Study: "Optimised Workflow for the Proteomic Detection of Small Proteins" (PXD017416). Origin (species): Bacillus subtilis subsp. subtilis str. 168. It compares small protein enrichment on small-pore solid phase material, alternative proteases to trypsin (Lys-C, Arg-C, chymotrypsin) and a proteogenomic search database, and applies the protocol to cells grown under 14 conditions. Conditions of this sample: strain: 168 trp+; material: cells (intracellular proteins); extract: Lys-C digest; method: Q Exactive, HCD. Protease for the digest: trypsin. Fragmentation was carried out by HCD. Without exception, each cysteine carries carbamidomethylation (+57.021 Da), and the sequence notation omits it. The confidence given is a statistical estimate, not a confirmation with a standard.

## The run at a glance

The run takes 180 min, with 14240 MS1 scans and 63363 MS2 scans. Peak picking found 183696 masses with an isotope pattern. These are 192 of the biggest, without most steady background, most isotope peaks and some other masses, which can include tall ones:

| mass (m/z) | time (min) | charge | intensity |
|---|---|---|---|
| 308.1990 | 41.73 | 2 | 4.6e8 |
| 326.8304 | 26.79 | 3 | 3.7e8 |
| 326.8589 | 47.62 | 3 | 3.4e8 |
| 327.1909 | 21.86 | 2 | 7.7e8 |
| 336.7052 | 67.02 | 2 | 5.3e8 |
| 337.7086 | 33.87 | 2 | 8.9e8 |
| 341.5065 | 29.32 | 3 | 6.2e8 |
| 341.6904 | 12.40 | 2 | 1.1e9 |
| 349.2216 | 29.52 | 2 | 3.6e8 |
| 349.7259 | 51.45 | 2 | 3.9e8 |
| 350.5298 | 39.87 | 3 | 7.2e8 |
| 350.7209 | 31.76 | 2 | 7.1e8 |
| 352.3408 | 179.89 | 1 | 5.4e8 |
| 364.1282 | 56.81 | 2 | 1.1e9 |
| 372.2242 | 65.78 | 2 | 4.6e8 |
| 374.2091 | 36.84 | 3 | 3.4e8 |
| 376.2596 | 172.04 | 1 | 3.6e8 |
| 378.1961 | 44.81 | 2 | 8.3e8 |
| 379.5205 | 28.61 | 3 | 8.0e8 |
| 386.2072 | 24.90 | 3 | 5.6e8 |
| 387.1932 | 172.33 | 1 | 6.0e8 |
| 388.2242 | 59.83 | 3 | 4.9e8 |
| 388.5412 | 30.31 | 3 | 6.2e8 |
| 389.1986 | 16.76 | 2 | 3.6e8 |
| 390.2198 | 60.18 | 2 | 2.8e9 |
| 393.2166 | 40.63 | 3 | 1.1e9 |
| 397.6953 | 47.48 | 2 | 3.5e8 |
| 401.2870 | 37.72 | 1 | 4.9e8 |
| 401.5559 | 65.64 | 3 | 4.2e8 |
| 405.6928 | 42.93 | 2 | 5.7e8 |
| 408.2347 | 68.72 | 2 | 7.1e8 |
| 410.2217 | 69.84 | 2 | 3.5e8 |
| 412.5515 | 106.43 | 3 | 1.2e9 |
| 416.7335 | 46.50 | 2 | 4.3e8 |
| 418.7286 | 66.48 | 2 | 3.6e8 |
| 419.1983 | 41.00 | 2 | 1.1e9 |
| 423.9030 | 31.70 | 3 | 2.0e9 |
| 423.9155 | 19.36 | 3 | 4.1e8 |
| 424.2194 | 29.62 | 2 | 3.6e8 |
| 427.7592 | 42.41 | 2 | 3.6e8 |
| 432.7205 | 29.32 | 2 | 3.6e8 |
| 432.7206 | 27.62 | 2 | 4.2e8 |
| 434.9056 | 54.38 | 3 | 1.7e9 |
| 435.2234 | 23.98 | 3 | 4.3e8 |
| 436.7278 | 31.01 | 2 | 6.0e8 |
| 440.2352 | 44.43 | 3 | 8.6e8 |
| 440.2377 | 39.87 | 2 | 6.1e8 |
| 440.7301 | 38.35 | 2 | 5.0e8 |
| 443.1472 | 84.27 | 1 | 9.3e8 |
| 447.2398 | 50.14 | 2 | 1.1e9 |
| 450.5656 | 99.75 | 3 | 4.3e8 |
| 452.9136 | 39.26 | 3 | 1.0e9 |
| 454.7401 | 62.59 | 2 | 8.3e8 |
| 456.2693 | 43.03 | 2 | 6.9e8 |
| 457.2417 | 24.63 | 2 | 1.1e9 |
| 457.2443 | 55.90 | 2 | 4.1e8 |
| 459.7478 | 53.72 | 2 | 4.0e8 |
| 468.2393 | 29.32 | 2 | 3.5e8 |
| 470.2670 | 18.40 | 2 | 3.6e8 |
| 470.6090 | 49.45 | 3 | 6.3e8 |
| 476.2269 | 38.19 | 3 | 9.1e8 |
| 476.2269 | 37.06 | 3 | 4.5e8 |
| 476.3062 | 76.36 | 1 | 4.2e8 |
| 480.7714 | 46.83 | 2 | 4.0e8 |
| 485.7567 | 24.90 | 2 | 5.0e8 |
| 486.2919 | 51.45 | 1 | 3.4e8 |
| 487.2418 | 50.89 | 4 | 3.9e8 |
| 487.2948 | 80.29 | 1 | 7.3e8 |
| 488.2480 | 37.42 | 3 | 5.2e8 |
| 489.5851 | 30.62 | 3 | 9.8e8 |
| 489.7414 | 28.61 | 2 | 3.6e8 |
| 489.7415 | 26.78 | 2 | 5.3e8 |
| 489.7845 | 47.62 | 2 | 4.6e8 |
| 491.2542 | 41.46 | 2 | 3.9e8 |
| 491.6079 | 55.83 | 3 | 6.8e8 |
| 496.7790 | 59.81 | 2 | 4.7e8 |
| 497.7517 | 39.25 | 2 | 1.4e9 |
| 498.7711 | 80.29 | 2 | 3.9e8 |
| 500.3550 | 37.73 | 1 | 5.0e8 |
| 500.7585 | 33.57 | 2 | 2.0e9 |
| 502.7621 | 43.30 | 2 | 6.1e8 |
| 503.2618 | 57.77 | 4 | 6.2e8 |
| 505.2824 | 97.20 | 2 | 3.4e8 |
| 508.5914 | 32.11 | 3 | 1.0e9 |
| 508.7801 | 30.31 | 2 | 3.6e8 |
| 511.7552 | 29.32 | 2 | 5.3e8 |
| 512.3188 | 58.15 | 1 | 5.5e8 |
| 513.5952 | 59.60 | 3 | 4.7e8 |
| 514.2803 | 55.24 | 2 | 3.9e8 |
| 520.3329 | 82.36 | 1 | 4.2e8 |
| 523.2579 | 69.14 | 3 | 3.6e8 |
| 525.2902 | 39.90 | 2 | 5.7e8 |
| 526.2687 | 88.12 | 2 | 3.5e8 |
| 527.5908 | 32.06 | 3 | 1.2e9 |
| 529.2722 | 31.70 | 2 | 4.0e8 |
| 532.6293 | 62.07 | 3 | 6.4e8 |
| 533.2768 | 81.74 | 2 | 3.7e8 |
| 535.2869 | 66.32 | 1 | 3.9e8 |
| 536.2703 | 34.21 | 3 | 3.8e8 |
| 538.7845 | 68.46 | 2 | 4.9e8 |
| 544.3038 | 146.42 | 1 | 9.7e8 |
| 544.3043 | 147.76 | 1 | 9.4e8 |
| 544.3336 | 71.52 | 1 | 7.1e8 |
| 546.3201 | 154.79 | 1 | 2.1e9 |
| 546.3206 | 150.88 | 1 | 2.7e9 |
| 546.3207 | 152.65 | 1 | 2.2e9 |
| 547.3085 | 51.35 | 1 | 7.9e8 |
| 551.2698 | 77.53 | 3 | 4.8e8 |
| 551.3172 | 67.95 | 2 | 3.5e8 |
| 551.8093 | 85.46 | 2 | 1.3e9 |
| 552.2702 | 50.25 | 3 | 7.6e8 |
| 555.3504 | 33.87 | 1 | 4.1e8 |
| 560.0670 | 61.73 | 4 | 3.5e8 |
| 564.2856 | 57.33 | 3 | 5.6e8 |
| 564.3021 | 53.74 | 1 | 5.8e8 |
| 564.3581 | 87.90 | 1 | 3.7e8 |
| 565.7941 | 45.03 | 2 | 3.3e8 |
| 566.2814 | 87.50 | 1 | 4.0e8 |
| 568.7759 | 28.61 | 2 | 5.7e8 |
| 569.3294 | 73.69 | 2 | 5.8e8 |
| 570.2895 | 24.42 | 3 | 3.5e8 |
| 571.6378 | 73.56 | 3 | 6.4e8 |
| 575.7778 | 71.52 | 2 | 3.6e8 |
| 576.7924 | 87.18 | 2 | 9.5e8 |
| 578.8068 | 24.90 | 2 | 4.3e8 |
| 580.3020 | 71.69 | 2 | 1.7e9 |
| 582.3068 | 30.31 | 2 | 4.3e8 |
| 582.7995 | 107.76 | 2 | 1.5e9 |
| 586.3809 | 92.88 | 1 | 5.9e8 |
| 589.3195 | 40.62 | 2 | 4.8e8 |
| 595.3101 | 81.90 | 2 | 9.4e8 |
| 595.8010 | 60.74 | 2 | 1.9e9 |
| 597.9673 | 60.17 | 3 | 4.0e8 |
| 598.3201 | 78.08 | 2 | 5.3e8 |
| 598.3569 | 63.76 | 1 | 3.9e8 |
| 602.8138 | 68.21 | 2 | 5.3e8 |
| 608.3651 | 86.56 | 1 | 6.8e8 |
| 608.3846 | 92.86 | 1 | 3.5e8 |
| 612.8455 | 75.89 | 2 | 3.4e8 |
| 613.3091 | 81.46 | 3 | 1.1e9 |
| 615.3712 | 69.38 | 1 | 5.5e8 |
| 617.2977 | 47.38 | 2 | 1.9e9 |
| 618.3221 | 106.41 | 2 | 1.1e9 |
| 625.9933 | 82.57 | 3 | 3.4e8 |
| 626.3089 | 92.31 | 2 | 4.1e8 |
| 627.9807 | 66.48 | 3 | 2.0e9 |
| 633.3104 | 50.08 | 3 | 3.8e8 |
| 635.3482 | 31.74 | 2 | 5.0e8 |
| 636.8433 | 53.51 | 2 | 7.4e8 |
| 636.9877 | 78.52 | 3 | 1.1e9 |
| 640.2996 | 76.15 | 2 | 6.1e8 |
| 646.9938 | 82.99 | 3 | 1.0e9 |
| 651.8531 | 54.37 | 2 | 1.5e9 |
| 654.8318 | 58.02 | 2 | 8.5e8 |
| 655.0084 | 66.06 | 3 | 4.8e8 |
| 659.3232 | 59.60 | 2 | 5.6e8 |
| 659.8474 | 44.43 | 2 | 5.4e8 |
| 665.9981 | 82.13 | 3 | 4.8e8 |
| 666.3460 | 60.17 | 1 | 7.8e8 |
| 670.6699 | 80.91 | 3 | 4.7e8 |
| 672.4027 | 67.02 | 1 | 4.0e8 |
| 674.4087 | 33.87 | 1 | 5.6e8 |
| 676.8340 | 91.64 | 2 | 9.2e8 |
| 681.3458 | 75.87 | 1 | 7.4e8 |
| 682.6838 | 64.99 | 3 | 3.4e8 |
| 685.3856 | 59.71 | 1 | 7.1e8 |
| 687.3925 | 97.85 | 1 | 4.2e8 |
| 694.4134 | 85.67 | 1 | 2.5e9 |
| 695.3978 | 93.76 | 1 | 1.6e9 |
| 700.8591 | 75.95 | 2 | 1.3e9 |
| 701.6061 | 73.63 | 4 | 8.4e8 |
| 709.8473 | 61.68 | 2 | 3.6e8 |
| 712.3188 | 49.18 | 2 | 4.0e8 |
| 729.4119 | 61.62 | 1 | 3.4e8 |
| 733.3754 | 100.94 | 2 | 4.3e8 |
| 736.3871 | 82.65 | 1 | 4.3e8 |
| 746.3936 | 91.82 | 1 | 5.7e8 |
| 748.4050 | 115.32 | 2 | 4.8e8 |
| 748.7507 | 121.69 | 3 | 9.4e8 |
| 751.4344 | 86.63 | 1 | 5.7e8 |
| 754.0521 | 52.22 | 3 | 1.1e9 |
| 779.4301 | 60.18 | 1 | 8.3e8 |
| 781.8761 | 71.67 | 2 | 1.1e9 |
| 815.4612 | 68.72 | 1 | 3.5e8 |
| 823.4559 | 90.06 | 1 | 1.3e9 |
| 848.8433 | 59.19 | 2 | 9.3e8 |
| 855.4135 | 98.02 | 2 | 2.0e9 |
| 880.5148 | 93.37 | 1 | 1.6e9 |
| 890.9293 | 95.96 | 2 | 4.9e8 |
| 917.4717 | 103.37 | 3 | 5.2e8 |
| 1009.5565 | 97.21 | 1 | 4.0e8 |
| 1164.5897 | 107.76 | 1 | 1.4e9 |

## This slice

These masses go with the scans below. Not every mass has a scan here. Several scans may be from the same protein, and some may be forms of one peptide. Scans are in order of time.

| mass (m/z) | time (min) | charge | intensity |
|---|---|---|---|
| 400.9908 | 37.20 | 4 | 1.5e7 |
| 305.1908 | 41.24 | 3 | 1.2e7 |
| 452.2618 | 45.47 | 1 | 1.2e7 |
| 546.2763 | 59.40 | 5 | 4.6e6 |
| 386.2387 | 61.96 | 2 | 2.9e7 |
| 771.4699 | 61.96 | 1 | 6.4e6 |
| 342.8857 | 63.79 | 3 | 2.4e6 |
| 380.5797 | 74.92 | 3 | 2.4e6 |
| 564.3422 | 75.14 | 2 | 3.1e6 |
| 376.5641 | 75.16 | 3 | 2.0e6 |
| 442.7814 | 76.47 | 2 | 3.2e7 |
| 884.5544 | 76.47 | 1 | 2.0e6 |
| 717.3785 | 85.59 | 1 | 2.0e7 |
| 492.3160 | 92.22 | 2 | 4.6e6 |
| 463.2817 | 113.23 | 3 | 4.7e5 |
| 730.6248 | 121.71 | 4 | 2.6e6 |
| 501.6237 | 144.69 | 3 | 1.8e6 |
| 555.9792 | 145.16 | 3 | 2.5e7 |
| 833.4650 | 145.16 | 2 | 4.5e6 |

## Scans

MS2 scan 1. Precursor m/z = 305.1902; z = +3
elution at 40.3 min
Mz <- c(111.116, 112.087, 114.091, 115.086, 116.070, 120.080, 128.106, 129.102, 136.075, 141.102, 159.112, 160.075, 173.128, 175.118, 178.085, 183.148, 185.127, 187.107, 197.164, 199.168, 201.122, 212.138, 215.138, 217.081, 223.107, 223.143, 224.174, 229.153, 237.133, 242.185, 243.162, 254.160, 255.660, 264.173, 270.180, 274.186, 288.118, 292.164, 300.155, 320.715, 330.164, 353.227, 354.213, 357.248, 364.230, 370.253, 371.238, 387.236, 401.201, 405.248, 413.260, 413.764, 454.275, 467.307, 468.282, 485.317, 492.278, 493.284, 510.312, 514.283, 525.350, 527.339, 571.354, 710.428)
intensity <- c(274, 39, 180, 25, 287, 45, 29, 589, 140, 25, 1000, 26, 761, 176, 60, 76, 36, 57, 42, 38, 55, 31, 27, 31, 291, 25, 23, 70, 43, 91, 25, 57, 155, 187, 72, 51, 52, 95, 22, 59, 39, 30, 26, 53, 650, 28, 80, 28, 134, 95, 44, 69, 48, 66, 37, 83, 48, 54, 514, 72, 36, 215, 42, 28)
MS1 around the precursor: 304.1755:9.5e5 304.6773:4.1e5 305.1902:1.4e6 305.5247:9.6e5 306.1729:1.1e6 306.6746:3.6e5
Match: SVSLPRVR
Match probability: 0.99
Also possible: -
Fragment ions:
175.118 → y1 +R
274.186 → y2 +V
527.339 → y4 +PR
264.173 → y4++
320.715 → y5++ +L
364.230 → y6++ +S
413.764 → y7++ +V
187.107 → b2 +SV
413.260 → y3-NH3
510.312 → y4-NH3
255.660 → y4-NH3++
710.428 → y6-NH3
405.248 → y7-NH3++
159.112 → a2
173.128 → internal-SL-CO
201.122 → internal-SL
254.160 → internal-PR
353.227 → internal-PRV
454.275 → internal-SLPR
112.087 → imm. R-NH3

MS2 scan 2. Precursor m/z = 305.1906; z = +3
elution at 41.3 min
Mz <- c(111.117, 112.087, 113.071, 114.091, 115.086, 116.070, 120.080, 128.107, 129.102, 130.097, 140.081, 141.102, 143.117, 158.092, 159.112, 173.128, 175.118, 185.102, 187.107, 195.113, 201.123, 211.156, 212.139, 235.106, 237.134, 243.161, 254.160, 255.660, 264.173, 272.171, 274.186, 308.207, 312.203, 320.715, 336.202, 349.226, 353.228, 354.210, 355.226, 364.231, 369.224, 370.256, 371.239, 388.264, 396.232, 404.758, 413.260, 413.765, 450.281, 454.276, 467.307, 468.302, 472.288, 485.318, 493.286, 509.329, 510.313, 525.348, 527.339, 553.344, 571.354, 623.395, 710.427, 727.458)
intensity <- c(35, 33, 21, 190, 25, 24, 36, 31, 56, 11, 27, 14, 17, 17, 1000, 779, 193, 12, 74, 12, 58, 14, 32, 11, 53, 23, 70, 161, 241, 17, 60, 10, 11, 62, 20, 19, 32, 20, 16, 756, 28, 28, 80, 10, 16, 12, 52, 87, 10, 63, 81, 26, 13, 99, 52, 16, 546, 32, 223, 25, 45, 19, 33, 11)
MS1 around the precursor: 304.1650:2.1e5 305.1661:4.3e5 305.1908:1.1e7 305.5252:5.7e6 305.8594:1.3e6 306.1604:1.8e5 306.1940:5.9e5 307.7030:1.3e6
Same precursor as scan 1. Recurring here: that scan's b2, y1, y2, y4, y4++, y5++, y6++ and y7++.
Match: SVSLPRVR
Match probability: 0.99
Also possible: -
Fragment ions:
175.118 → y1 +R
274.186 → y2 +V
527.339 → y4 +PR
264.173 → y4++
320.715 → y5++ +L
727.458 → y6 +S
364.231 → y6++
413.765 → y7++ +V
187.107 → b2 +SV
158.092 → y1-NH3
413.260 → y3-NH3
509.329 → y4-H2O
510.313 → y4-NH3
255.660 → y4-NH3++
623.395 → y5-NH3
312.203 → y5-NH3++
710.427 → y6-NH3
355.226 → y6-H2O++
404.758 → y7-H2O++
159.112 → a2
173.128 → internal-SL-CO
201.123 → internal-SL
254.160 → internal-PR
353.228 → internal-PRV
454.276 → internal-SLPR
112.087 → imm. R-NH3

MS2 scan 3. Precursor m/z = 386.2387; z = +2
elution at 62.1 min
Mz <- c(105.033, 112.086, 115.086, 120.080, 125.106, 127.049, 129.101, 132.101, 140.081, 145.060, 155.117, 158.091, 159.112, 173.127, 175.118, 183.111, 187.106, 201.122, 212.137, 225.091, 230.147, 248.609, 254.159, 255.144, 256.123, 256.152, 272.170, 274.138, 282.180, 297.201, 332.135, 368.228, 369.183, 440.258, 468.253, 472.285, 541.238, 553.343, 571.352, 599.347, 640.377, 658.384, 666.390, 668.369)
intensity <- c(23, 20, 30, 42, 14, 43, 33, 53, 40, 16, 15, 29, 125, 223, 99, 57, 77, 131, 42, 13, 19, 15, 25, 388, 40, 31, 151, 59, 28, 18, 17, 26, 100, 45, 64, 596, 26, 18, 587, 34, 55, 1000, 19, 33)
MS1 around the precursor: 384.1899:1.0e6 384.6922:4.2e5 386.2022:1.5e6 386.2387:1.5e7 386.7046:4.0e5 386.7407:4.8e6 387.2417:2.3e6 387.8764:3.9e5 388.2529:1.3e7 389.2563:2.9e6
Match: ISVSLPR
Match probability: 0.99
Also possible: -
Fragment ions:
175.118 → y1 +R
272.170 → y2 +P
472.285 → y4 +SL
571.352 → y5 +V
658.384 → y6 +S
201.122 → b2 +IS
158.091 → y1-NH3
254.159 → y2-H2O
255.144 → y2-NH3
368.228 → y3-NH3
553.343 → y5-H2O
640.377 → y6-H2O
183.111 → b2-H2O
282.180 → b3-H2O
173.127 → a2
159.112 → internal-SV-CO
187.106 → internal-SV
274.138 → internal-SVS
112.086 → imm. R-NH3

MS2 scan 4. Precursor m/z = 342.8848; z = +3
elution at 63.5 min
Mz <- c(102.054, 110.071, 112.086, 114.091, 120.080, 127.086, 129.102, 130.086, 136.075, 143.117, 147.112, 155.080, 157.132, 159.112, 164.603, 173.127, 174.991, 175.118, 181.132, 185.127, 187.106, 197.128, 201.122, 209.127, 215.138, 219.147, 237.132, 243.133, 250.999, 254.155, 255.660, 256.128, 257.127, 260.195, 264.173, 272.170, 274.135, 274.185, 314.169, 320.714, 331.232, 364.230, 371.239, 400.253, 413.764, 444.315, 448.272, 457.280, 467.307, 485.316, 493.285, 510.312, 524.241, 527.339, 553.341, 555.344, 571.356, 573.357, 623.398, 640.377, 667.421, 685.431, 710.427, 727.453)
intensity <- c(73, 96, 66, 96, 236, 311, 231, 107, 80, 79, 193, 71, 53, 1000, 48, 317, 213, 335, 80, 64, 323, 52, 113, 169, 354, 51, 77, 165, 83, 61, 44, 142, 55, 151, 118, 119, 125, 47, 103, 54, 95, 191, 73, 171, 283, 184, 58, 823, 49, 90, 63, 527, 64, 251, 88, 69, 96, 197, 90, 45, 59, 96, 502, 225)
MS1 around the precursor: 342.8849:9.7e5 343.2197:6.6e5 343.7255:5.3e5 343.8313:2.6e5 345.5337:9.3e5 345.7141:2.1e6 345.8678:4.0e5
Compared with scan 2, the neutral mass is about 113.08 Da heavier. Recurring here: that scan's y1, y2, y4, y4++, y5++, y6, y6++ and y7++.
Match: ISVSLPRVR
Match probability: 0.99
Also possible: -
Fragment ions:
175.118 → y1 +R
274.185 → y2 +V
527.339 → y4 +PR
264.173 → y4++
320.714 → y5++ +L
727.453 → y6 +S
364.230 → y6++
413.764 → y7++ +V
457.280 → y8++ +S
201.122 → b2 +IS
510.312 → y4-NH3
255.660 → y4-NH3++
623.398 → y5-NH3
710.427 → y6-NH3
448.272 → y8-H2O++
173.127 → a2
112.086 → imm. R-NH3

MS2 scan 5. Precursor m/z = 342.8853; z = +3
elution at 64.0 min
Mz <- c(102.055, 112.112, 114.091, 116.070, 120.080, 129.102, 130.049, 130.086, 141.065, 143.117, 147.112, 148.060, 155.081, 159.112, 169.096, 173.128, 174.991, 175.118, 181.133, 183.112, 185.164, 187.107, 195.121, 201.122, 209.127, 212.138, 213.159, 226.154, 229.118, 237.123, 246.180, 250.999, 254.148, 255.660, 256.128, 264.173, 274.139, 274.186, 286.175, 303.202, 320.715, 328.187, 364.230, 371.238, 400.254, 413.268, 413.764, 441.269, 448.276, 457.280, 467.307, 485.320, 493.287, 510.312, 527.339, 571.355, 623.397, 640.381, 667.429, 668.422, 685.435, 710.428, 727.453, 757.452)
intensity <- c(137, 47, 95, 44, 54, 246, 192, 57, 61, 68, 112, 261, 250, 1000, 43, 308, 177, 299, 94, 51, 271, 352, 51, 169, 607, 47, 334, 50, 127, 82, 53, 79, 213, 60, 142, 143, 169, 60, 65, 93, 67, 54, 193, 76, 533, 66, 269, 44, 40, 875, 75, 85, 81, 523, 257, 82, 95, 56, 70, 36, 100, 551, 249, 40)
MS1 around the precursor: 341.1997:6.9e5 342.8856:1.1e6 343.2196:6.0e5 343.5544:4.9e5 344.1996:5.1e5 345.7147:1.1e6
The same precursor as scan 4. The peaks in common include scan 4's y2, y4, y4++, y5++, y6, y6++, y7++ and y8++.
Match: ISVSLPRVR
Match probability: 0.99
Also possible: -
Fragment ions:
175.118 → y1 +R
274.186 → y2 +V
527.339 → y4 +PR
264.173 → y4++
320.715 → y5++ +L
727.453 → y6 +S
364.230 → y6++
413.764 → y7++ +V
457.280 → y8++ +S
201.122 → b2 +IS
510.312 → y4-NH3
255.660 → y4-NH3++
623.397 → y5-NH3
710.428 → y6-NH3
448.276 → y8-H2O++
183.112 → b2-H2O
173.128 → a2
256.128 → internal-SVS-H2O
274.139 → internal-SVS

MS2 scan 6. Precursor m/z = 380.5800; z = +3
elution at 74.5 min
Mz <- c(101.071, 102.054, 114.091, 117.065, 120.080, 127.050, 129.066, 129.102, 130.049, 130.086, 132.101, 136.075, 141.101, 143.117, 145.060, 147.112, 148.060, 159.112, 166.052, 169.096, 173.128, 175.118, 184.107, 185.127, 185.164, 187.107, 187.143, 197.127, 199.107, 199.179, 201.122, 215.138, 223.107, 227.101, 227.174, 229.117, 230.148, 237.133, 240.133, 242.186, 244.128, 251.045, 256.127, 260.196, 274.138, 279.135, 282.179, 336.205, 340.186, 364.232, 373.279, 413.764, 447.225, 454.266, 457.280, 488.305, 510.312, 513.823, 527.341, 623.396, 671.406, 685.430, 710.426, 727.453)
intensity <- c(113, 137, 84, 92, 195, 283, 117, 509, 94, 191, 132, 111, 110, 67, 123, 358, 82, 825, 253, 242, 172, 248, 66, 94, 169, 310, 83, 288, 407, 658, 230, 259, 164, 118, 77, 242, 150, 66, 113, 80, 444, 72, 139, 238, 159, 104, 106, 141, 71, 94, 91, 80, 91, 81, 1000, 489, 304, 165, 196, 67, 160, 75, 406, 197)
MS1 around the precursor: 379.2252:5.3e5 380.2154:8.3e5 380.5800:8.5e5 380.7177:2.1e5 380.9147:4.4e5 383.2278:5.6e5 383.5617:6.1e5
Compared with scan 5, this peptide measures about 113.08 Da heavier. Shared peaks include that scan's y1, y4, y6, y6++, y7++ and y8++.
Match: LISVSLPRVR
Match probability: 0.99
Also possible: -
Fragment ions:
175.118 → y1 +R
527.341 → y4 +PRV
727.453 → y6 +SL
364.232 → y6++
413.764 → y7++ +V
457.280 → y8++ +S
513.823 → y9++ +I
227.174 → b2 +LI
510.312 → y4-NH3
623.396 → y5-NH3
710.426 → y6-NH3
199.179 → a2
256.127 → internal-SVS-H2O
274.138 → internal-SVS

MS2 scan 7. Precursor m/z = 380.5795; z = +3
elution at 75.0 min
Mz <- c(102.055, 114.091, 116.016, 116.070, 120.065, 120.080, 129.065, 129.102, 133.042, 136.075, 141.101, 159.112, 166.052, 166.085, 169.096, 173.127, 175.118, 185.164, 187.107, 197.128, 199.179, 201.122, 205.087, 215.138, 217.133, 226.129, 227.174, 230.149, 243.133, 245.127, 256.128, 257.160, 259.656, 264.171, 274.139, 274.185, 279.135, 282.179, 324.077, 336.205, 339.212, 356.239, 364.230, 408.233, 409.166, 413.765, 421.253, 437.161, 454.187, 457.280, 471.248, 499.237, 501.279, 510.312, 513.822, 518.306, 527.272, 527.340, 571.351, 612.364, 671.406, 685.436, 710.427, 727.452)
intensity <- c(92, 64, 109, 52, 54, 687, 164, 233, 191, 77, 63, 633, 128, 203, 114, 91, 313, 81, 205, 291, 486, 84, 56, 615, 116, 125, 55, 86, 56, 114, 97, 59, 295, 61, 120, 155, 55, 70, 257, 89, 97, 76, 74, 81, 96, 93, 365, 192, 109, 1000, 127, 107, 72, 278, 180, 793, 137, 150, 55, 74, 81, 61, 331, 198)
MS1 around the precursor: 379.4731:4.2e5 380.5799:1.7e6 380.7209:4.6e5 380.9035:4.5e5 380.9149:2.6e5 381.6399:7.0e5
The same precursor as scan 6. Shared peaks include that scan's b2, y1, y4, y6, y6++, y7++, y8++ and y9++.
Match: LISVSLPRVR
Match probability: 0.99
Also possible: -
Fragment ions:
175.118 → y1 +R
274.185 → y2 +V
527.340 → y4 +PR
264.171 → y4++
727.452 → y6 +SL
364.230 → y6++
413.765 → y7++ +V
457.280 → y8++ +S
513.822 → y9++ +I
227.174 → b2 +LI
257.160 → y2-NH3
510.312 → y4-NH3
710.427 → y6-NH3
199.179 → a2
256.128 → internal-SVS-H2O
274.139 → internal-SVS

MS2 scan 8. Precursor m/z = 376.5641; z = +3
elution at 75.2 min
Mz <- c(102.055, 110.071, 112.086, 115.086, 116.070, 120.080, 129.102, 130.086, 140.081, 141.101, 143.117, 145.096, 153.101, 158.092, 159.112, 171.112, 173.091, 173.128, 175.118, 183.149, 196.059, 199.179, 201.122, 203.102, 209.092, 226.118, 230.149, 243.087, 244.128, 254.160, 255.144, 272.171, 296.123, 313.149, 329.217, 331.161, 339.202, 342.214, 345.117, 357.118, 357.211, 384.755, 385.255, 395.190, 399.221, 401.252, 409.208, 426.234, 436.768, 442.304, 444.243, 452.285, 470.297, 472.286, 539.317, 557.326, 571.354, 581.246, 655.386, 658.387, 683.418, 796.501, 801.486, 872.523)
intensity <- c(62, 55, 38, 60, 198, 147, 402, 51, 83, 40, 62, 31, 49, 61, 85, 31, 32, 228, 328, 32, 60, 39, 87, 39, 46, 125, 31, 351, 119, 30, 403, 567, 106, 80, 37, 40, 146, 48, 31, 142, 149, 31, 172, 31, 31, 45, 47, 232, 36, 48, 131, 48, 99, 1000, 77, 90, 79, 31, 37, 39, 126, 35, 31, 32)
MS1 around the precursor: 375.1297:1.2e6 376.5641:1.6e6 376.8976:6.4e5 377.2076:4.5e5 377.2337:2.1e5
Against scan 3, this peptide measures about 356.21 Da heavier. The peaks in common include scan 3's y1, y2, y4, y5 and y6. Shifted by that mass: that scan's b2 to 557.326 (b5 here).
Match: DKLISVSLPR
Match probability: 0.99
Also possible: -
Fragment ions:
175.118 → y1 +R
272.171 → y2 +P
385.255 → y3 +L
472.286 → y4 +S
571.354 → y5 +V
658.387 → y6 +S
244.128 → b2 +DK
357.211 → b3 +L
470.297 → b4 +I
557.326 → b5 +S
158.092 → y1-NH3
254.160 → y2-H2O
255.144 → y2-NH3
226.118 → b2-H2O
339.202 → b3-H2O
452.285 → b4-H2O
539.317 → b5-H2O
329.217 → a3
442.304 → a4
173.128 → internal-IS-CO
201.122 → internal-IS
112.086 → imm. R-NH3

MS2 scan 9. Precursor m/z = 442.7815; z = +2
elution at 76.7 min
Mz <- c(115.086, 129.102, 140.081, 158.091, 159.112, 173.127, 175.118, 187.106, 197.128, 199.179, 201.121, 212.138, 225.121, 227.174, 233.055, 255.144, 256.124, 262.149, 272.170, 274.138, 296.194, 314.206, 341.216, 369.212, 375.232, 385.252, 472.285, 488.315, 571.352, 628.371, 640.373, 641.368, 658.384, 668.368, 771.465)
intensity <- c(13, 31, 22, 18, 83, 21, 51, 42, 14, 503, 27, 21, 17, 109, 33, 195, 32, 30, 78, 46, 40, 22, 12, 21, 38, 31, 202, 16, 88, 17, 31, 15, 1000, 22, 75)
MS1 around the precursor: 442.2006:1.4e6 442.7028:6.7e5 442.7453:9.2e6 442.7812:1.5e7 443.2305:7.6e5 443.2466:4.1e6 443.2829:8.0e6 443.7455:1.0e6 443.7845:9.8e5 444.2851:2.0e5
Compared with scan 3, this peptide measures about 113.09 Da heavier. The peaks in common include that scan's y1, y2, y4, y5 and y6. Shifted by that mass: that scan's b2 to 314.206 (b3 here).
Match: LISVSLPR
Match probability: 0.99
Also possible: -
Fragment ions:
175.118 → y1 +R
272.170 → y2 +P
385.252 → y3 +L
472.285 → y4 +S
571.352 → y5 +V
658.384 → y6 +S
771.465 → y7 +I
227.174 → b2 +LI
314.206 → b3 +S
158.091 → y1-NH3
255.144 → y2-NH3
640.373 → y6-H2O
296.194 → b3-H2O
199.179 → a2
159.112 → internal-SV-CO
173.127 → internal-IS-CO
187.106 → internal-SV
201.121 → internal-IS
274.138 → internal-SVS

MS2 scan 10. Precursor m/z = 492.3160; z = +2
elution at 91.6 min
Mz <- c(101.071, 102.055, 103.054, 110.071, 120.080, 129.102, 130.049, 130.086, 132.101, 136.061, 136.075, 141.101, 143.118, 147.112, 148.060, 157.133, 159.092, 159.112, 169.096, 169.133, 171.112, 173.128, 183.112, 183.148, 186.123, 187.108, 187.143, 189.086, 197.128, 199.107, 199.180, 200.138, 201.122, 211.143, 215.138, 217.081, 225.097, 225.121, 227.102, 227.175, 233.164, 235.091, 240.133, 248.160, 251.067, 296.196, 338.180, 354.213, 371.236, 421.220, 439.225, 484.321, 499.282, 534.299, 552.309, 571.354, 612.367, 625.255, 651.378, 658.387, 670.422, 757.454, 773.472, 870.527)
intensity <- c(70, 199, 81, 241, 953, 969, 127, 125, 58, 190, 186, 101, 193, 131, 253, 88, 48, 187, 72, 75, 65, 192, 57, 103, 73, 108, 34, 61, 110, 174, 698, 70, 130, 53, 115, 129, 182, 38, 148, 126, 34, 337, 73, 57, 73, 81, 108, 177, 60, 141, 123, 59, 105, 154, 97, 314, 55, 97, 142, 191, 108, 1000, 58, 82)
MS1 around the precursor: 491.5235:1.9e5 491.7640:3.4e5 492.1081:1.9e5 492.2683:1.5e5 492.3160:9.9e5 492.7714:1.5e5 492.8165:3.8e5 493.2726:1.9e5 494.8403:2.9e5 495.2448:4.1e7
Relative to scan 9, the neutral mass is about 99.07 Da heavier. The peaks in common include scan 9's b2. Moved by the same mass: that scan's y2 to 371.236 (y3 here), y3 to 484.321 (y4 here), y4 to 571.354 (y5 here), y5 to 670.422 (y6 here), y6 to 757.454 (y7 here).
Match: LISVSLPRV
Match probability: 0.99
Also possible: -
Fragment ions:
371.236 → y3 +PRV
484.321 → y4 +L
571.354 → y5 +S
670.422 → y6 +V
757.454 → y7 +S
227.175 → b2 +LI
354.213 → y3-NH3
296.196 → b3-H2O
199.180 → a2

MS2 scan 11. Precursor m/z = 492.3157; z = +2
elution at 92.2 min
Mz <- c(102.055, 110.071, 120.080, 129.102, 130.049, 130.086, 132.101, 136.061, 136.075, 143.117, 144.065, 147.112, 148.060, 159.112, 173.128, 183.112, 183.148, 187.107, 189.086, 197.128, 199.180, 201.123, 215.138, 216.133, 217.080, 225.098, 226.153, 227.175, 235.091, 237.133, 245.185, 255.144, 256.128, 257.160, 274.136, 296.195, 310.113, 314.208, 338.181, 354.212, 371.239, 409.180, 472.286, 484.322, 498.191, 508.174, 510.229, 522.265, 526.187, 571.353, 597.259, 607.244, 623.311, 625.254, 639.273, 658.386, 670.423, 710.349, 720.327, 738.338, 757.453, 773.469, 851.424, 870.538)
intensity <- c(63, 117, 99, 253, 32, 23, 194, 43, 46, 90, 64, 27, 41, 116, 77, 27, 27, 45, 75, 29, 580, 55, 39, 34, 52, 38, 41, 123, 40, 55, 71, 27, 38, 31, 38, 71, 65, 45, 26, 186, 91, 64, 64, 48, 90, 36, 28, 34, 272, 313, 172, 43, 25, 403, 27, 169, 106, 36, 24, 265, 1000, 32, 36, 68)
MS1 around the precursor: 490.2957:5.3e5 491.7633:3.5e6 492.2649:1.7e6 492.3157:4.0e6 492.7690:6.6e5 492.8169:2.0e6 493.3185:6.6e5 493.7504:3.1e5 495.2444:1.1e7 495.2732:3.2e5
Same precursor as scan 10. The peaks in common include scan 10's b2, y3, y4, y5, y6 and y7.
Match: LISVSLPRV
Match probability: 0.99
Also possible: -
Fragment ions:
371.239 → y3 +PRV
484.322 → y4 +L
571.353 → y5 +S
670.423 → y6 +V
757.453 → y7 +S
870.538 → y8 +I
227.175 → b2 +LI
314.208 → b3 +S
257.160 → y2-NH3
354.212 → y3-NH3
296.195 → b3-H2O
199.180 → a2
159.112 → internal-SV-CO
173.128 → internal-IS-CO
183.112 → internal-IS-H2O
187.107 → internal-SV
201.123 → internal-IS
256.128 → internal-SVS-H2O
274.136 → internal-SVS

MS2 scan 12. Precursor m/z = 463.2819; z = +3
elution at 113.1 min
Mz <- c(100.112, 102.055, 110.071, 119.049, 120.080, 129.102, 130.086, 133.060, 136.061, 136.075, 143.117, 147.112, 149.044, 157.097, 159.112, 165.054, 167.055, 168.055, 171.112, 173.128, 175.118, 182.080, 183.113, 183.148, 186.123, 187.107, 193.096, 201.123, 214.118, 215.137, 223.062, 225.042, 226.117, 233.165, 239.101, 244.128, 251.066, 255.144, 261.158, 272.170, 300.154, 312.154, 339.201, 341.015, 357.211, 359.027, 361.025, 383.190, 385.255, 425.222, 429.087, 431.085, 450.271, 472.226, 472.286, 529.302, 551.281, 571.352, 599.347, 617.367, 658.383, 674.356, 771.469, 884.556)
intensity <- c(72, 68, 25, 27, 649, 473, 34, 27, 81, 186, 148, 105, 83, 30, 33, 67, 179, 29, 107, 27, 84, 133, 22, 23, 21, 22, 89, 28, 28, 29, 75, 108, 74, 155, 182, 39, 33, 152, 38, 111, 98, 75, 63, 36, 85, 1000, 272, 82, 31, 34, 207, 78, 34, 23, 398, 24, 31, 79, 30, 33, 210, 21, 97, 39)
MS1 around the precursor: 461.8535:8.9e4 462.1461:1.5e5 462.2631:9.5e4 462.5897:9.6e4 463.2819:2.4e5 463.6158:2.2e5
Relative to scan 8, the neutral mass is about 260.15 Da heavier. Recurring here: that scan's y1, y2, y3, y4, y5 and y6. Shifted by that mass: scan 8's b3 to 617.367 (b5 here).
Match: FLDKLISVSLPR
Match probability: 0.99
Also possible: -
Fragment ions:
175.118 → y1 +R
272.170 → y2 +P
385.255 → y3 +L
472.286 → y4 +S
571.352 → y5 +V
658.383 → y6 +S
771.469 → y7 +I
884.556 → y8 +L
261.158 → b2 +FL
617.367 → b5 +DKL
255.144 → y2-NH3
244.128 → b4-NH3++
599.347 → b5-H2O
357.211 → b6-NH3++
450.271 → b8-NH3++
233.165 → a2
120.080 → imm. F

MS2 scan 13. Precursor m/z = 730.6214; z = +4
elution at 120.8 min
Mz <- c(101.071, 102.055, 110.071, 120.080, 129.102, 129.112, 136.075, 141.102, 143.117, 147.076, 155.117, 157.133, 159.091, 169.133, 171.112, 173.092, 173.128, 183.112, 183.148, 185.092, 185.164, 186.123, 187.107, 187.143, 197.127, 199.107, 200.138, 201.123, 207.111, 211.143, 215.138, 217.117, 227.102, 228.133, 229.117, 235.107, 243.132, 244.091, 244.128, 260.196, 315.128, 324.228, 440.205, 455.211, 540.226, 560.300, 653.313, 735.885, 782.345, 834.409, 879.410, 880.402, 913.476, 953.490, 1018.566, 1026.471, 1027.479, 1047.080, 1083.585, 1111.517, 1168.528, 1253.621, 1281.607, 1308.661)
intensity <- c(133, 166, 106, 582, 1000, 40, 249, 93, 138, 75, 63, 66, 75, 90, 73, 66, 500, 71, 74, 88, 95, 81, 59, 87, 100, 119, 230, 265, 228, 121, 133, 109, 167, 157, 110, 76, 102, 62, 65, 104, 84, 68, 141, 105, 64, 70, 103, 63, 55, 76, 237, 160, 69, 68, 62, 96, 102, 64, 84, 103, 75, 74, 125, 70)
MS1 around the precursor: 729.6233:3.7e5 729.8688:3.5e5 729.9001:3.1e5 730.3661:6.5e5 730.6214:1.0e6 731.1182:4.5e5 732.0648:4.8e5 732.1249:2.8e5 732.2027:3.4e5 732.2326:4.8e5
Match: SFDGRGNYTLGIKEQLIFPEIDYDK as its M+1 isotope
Match probability: 0.90
Also possible: -
Fragment ions:
540.226 → y4
653.313 → y5 +I
782.345 → y6 +E
879.410 → y7 +P
440.205 → y7++
1026.471 → y8 +F
235.107 → b2 +SF
1111.517 → b10
1168.528 → b11 +G
1281.607 → b12 +I
129.102 → y1-H2O
244.128 → y2-H2O
207.111 → a2
1253.621 → a12
455.211 → internal-PEID
101.071 → imm. Q
102.055 → imm. E
120.080 → imm. F
129.112 → imm. R
136.075 → imm. Y
1027.479 → y8 isotope

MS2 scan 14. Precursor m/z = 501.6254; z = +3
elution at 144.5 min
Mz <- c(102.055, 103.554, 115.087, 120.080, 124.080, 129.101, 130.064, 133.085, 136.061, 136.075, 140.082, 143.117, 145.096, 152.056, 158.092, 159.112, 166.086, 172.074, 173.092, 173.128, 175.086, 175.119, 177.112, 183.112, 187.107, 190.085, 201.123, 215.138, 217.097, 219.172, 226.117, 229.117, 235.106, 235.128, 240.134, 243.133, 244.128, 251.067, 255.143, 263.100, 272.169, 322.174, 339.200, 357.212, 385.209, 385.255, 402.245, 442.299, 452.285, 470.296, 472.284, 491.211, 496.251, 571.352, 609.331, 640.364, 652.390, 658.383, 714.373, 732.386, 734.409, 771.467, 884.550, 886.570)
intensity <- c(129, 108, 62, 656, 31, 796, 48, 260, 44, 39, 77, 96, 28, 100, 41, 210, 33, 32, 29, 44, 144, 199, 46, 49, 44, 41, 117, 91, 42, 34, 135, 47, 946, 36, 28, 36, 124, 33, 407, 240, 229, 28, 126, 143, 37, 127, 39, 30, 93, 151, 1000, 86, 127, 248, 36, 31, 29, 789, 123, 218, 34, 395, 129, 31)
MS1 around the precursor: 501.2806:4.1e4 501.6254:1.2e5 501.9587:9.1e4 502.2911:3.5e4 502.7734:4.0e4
Compared with scan 12, the neutral mass is about 115.03 Da heavier. Recurring here: that scan's y1, y2, y3, y4, y5, y6, y7 and y8. Shifted by that mass: scan 12's b5 to 732.386 (b6 here).
Match: DFLDKLISVSLPR
Match probability: 0.99
Also possible: -
Fragment ions:
175.119 → y1 +R
272.169 → y2 +P
385.255 → y3 +L
472.284 → y4 +S
571.352 → y5 +V
658.383 → y6 +S
771.467 → y7 +I
884.550 → y8 +L
263.100 → b2 +DF
491.211 → b4 +LD
732.386 → b6 +KL
158.092 → y1-NH3
255.143 → y2-NH3
714.373 → b6-H2O
235.106 → a2
159.112 → internal-SV-CO
173.128 → internal-IS-CO
183.112 → internal-IS-H2O
187.107 → internal-SV
201.123 → internal-IS
229.117 → internal-LD
244.128 → internal-DK
357.212 → internal-LDK
442.299 → internal-KLIS
470.296 → internal-LDKL
120.080 → imm. F

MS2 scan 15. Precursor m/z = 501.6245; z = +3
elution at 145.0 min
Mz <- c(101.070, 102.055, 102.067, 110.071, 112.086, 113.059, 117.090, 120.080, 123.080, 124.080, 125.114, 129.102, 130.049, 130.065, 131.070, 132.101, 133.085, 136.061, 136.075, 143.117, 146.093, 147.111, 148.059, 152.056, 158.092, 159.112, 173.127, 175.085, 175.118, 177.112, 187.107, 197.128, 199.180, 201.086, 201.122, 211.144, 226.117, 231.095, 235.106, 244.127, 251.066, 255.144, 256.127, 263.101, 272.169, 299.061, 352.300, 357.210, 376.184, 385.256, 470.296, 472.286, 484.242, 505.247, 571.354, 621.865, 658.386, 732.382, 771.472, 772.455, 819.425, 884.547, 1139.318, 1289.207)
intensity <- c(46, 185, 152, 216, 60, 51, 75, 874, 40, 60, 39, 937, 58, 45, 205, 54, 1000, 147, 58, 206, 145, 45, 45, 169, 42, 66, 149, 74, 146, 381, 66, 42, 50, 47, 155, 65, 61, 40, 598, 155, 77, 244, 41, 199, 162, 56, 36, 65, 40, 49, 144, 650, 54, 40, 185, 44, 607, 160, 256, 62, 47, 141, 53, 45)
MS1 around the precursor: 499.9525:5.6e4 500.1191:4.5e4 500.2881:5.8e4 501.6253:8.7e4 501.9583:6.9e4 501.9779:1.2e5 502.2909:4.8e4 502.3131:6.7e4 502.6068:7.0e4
The same precursor as scan 14. The peaks in common include scan 14's y1, y2, y3, y4, y5, y6, y7 and y8.
Match: DFLDKLISVSLPR
Match probability: 0.99
Also possible: -
Fragment ions:
175.118 → y1 +R
272.169 → y2 +P
385.256 → y3 +L
472.286 → y4 +S
571.354 → y5 +V
658.386 → y6 +S
771.472 → y7 +I
884.547 → y8 +L
263.101 → b2 +DF
376.184 → b3 +L
732.382 → b6 +DKL
158.092 → y1-NH3
255.144 → y2-NH3
235.106 → a2
159.112 → internal-SV-CO
173.127 → internal-IS-CO
187.107 → internal-SV
201.122 → internal-IS
211.144 → internal-LP
244.127 → internal-DK
357.210 → internal-LDK
470.296 → internal-LDKL
112.086 → imm. R-NH3
120.080 → imm. F

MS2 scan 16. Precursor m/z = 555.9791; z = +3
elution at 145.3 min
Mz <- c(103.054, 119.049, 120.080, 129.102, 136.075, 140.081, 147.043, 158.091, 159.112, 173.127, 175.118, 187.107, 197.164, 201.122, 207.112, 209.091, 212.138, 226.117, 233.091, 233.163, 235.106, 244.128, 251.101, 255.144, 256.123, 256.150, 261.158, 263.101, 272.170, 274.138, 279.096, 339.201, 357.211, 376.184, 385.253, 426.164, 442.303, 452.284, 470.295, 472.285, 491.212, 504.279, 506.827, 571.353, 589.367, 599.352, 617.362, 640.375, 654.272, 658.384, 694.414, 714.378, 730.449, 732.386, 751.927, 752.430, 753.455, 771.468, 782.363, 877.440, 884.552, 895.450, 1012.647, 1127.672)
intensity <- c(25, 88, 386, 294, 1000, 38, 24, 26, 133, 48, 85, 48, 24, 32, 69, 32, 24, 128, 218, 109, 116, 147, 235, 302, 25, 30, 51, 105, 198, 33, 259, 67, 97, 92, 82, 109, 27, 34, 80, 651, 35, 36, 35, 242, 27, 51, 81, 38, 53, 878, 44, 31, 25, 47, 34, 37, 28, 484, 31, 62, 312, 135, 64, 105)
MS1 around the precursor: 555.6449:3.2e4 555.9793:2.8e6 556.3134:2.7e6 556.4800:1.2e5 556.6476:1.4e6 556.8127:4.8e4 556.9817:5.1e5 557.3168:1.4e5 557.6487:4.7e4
Against scan 14, the neutral mass is about 163.06 Da heavier. Recurring here: that scan's y1, y2, y3, y4, y5, y6, y7 and y8. Moved by the same mass: scan 14's b2 to 426.164 (b3 here), b4 to 654.272 (b5 here), b6 to 895.450 (b7 here).
Match: YDFLDKLISVSLPR
Match probability: 0.99
Also possible: -
Fragment ions:
175.118 → y1 +R
272.170 → y2 +P
385.253 → y3 +L
472.285 → y4 +S
571.353 → y5 +V
658.384 → y6 +S
771.468 → y7 +I
884.552 → y8 +L
1012.647 → y9 +K
506.827 → y9++
1127.672 → y10 +D
694.414 → y12++ +FL
751.927 → y13++ +D
279.096 → b2 +YD
426.164 → b3 +F
654.272 → b5 +LD
782.363 → b6 +K
895.450 → b7 +L
158.091 → y1-NH3
255.144 → y2-NH3
640.375 → y6-H2O
753.455 → y7-H2O
877.440 → b7-H2O
251.101 → a2
159.112 → internal-SV-CO
173.127 → internal-IS-CO
187.107 → internal-SV
201.122 → internal-IS
233.163 → internal-FL-CO
235.106 → internal-DF-CO
244.128 → internal-DK
261.158 → internal-FL
263.101 → internal-DF
274.138 → internal-SVS
357.211 → internal-LDK
376.184 → internal-DFL
442.303 → internal-KLIS
470.295 → internal-LDKL
491.212 → internal-DFLD
504.279 → internal-FLDK
120.080 → imm. F
136.075 → imm. Y
752.430 → y13++ isotope

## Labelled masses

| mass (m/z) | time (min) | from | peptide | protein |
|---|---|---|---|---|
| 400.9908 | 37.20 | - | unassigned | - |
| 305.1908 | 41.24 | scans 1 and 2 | SVSLPRVR | rplE |
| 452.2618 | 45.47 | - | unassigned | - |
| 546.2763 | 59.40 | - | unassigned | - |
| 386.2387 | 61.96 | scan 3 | ISVSLPR | rplE |
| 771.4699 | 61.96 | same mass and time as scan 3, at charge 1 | ISVSLPR | rplE |
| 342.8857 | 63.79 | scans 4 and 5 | ISVSLPRVR | rplE |
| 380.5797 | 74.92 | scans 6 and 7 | LISVSLPRVR | rplE |
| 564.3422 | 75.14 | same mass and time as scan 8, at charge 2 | DKLISVSLPR | rplE |
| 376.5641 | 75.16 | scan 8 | DKLISVSLPR | rplE |
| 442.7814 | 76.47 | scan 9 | LISVSLPR | rplE |
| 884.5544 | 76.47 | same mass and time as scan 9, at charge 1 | LISVSLPR | rplE |
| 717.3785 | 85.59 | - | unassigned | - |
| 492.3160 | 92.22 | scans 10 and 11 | LISVSLPRV | rplE |
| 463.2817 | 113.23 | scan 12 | FLDKLISVSLPR | rplE |
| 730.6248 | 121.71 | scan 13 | SFDGRGNYTLGIKEQLIFPEIDYDK as its M+1 isotope | rplE |
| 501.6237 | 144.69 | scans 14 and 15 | DFLDKLISVSLPR | rplE |
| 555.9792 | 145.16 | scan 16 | YDFLDKLISVSLPR | rplE |
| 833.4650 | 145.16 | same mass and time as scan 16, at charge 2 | YDFLDKLISVSLPR | rplE |

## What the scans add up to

- Scans 1, 2, 3, 4, 5, 6, 7, 8, 9, 10, 11, 12, 13, 14, 15 and 16: 11 peptides of Large ribosomal subunit protein uL5 (rplE, P12877). These scans cover residues 97-112 and 121-145 of its 179 residues.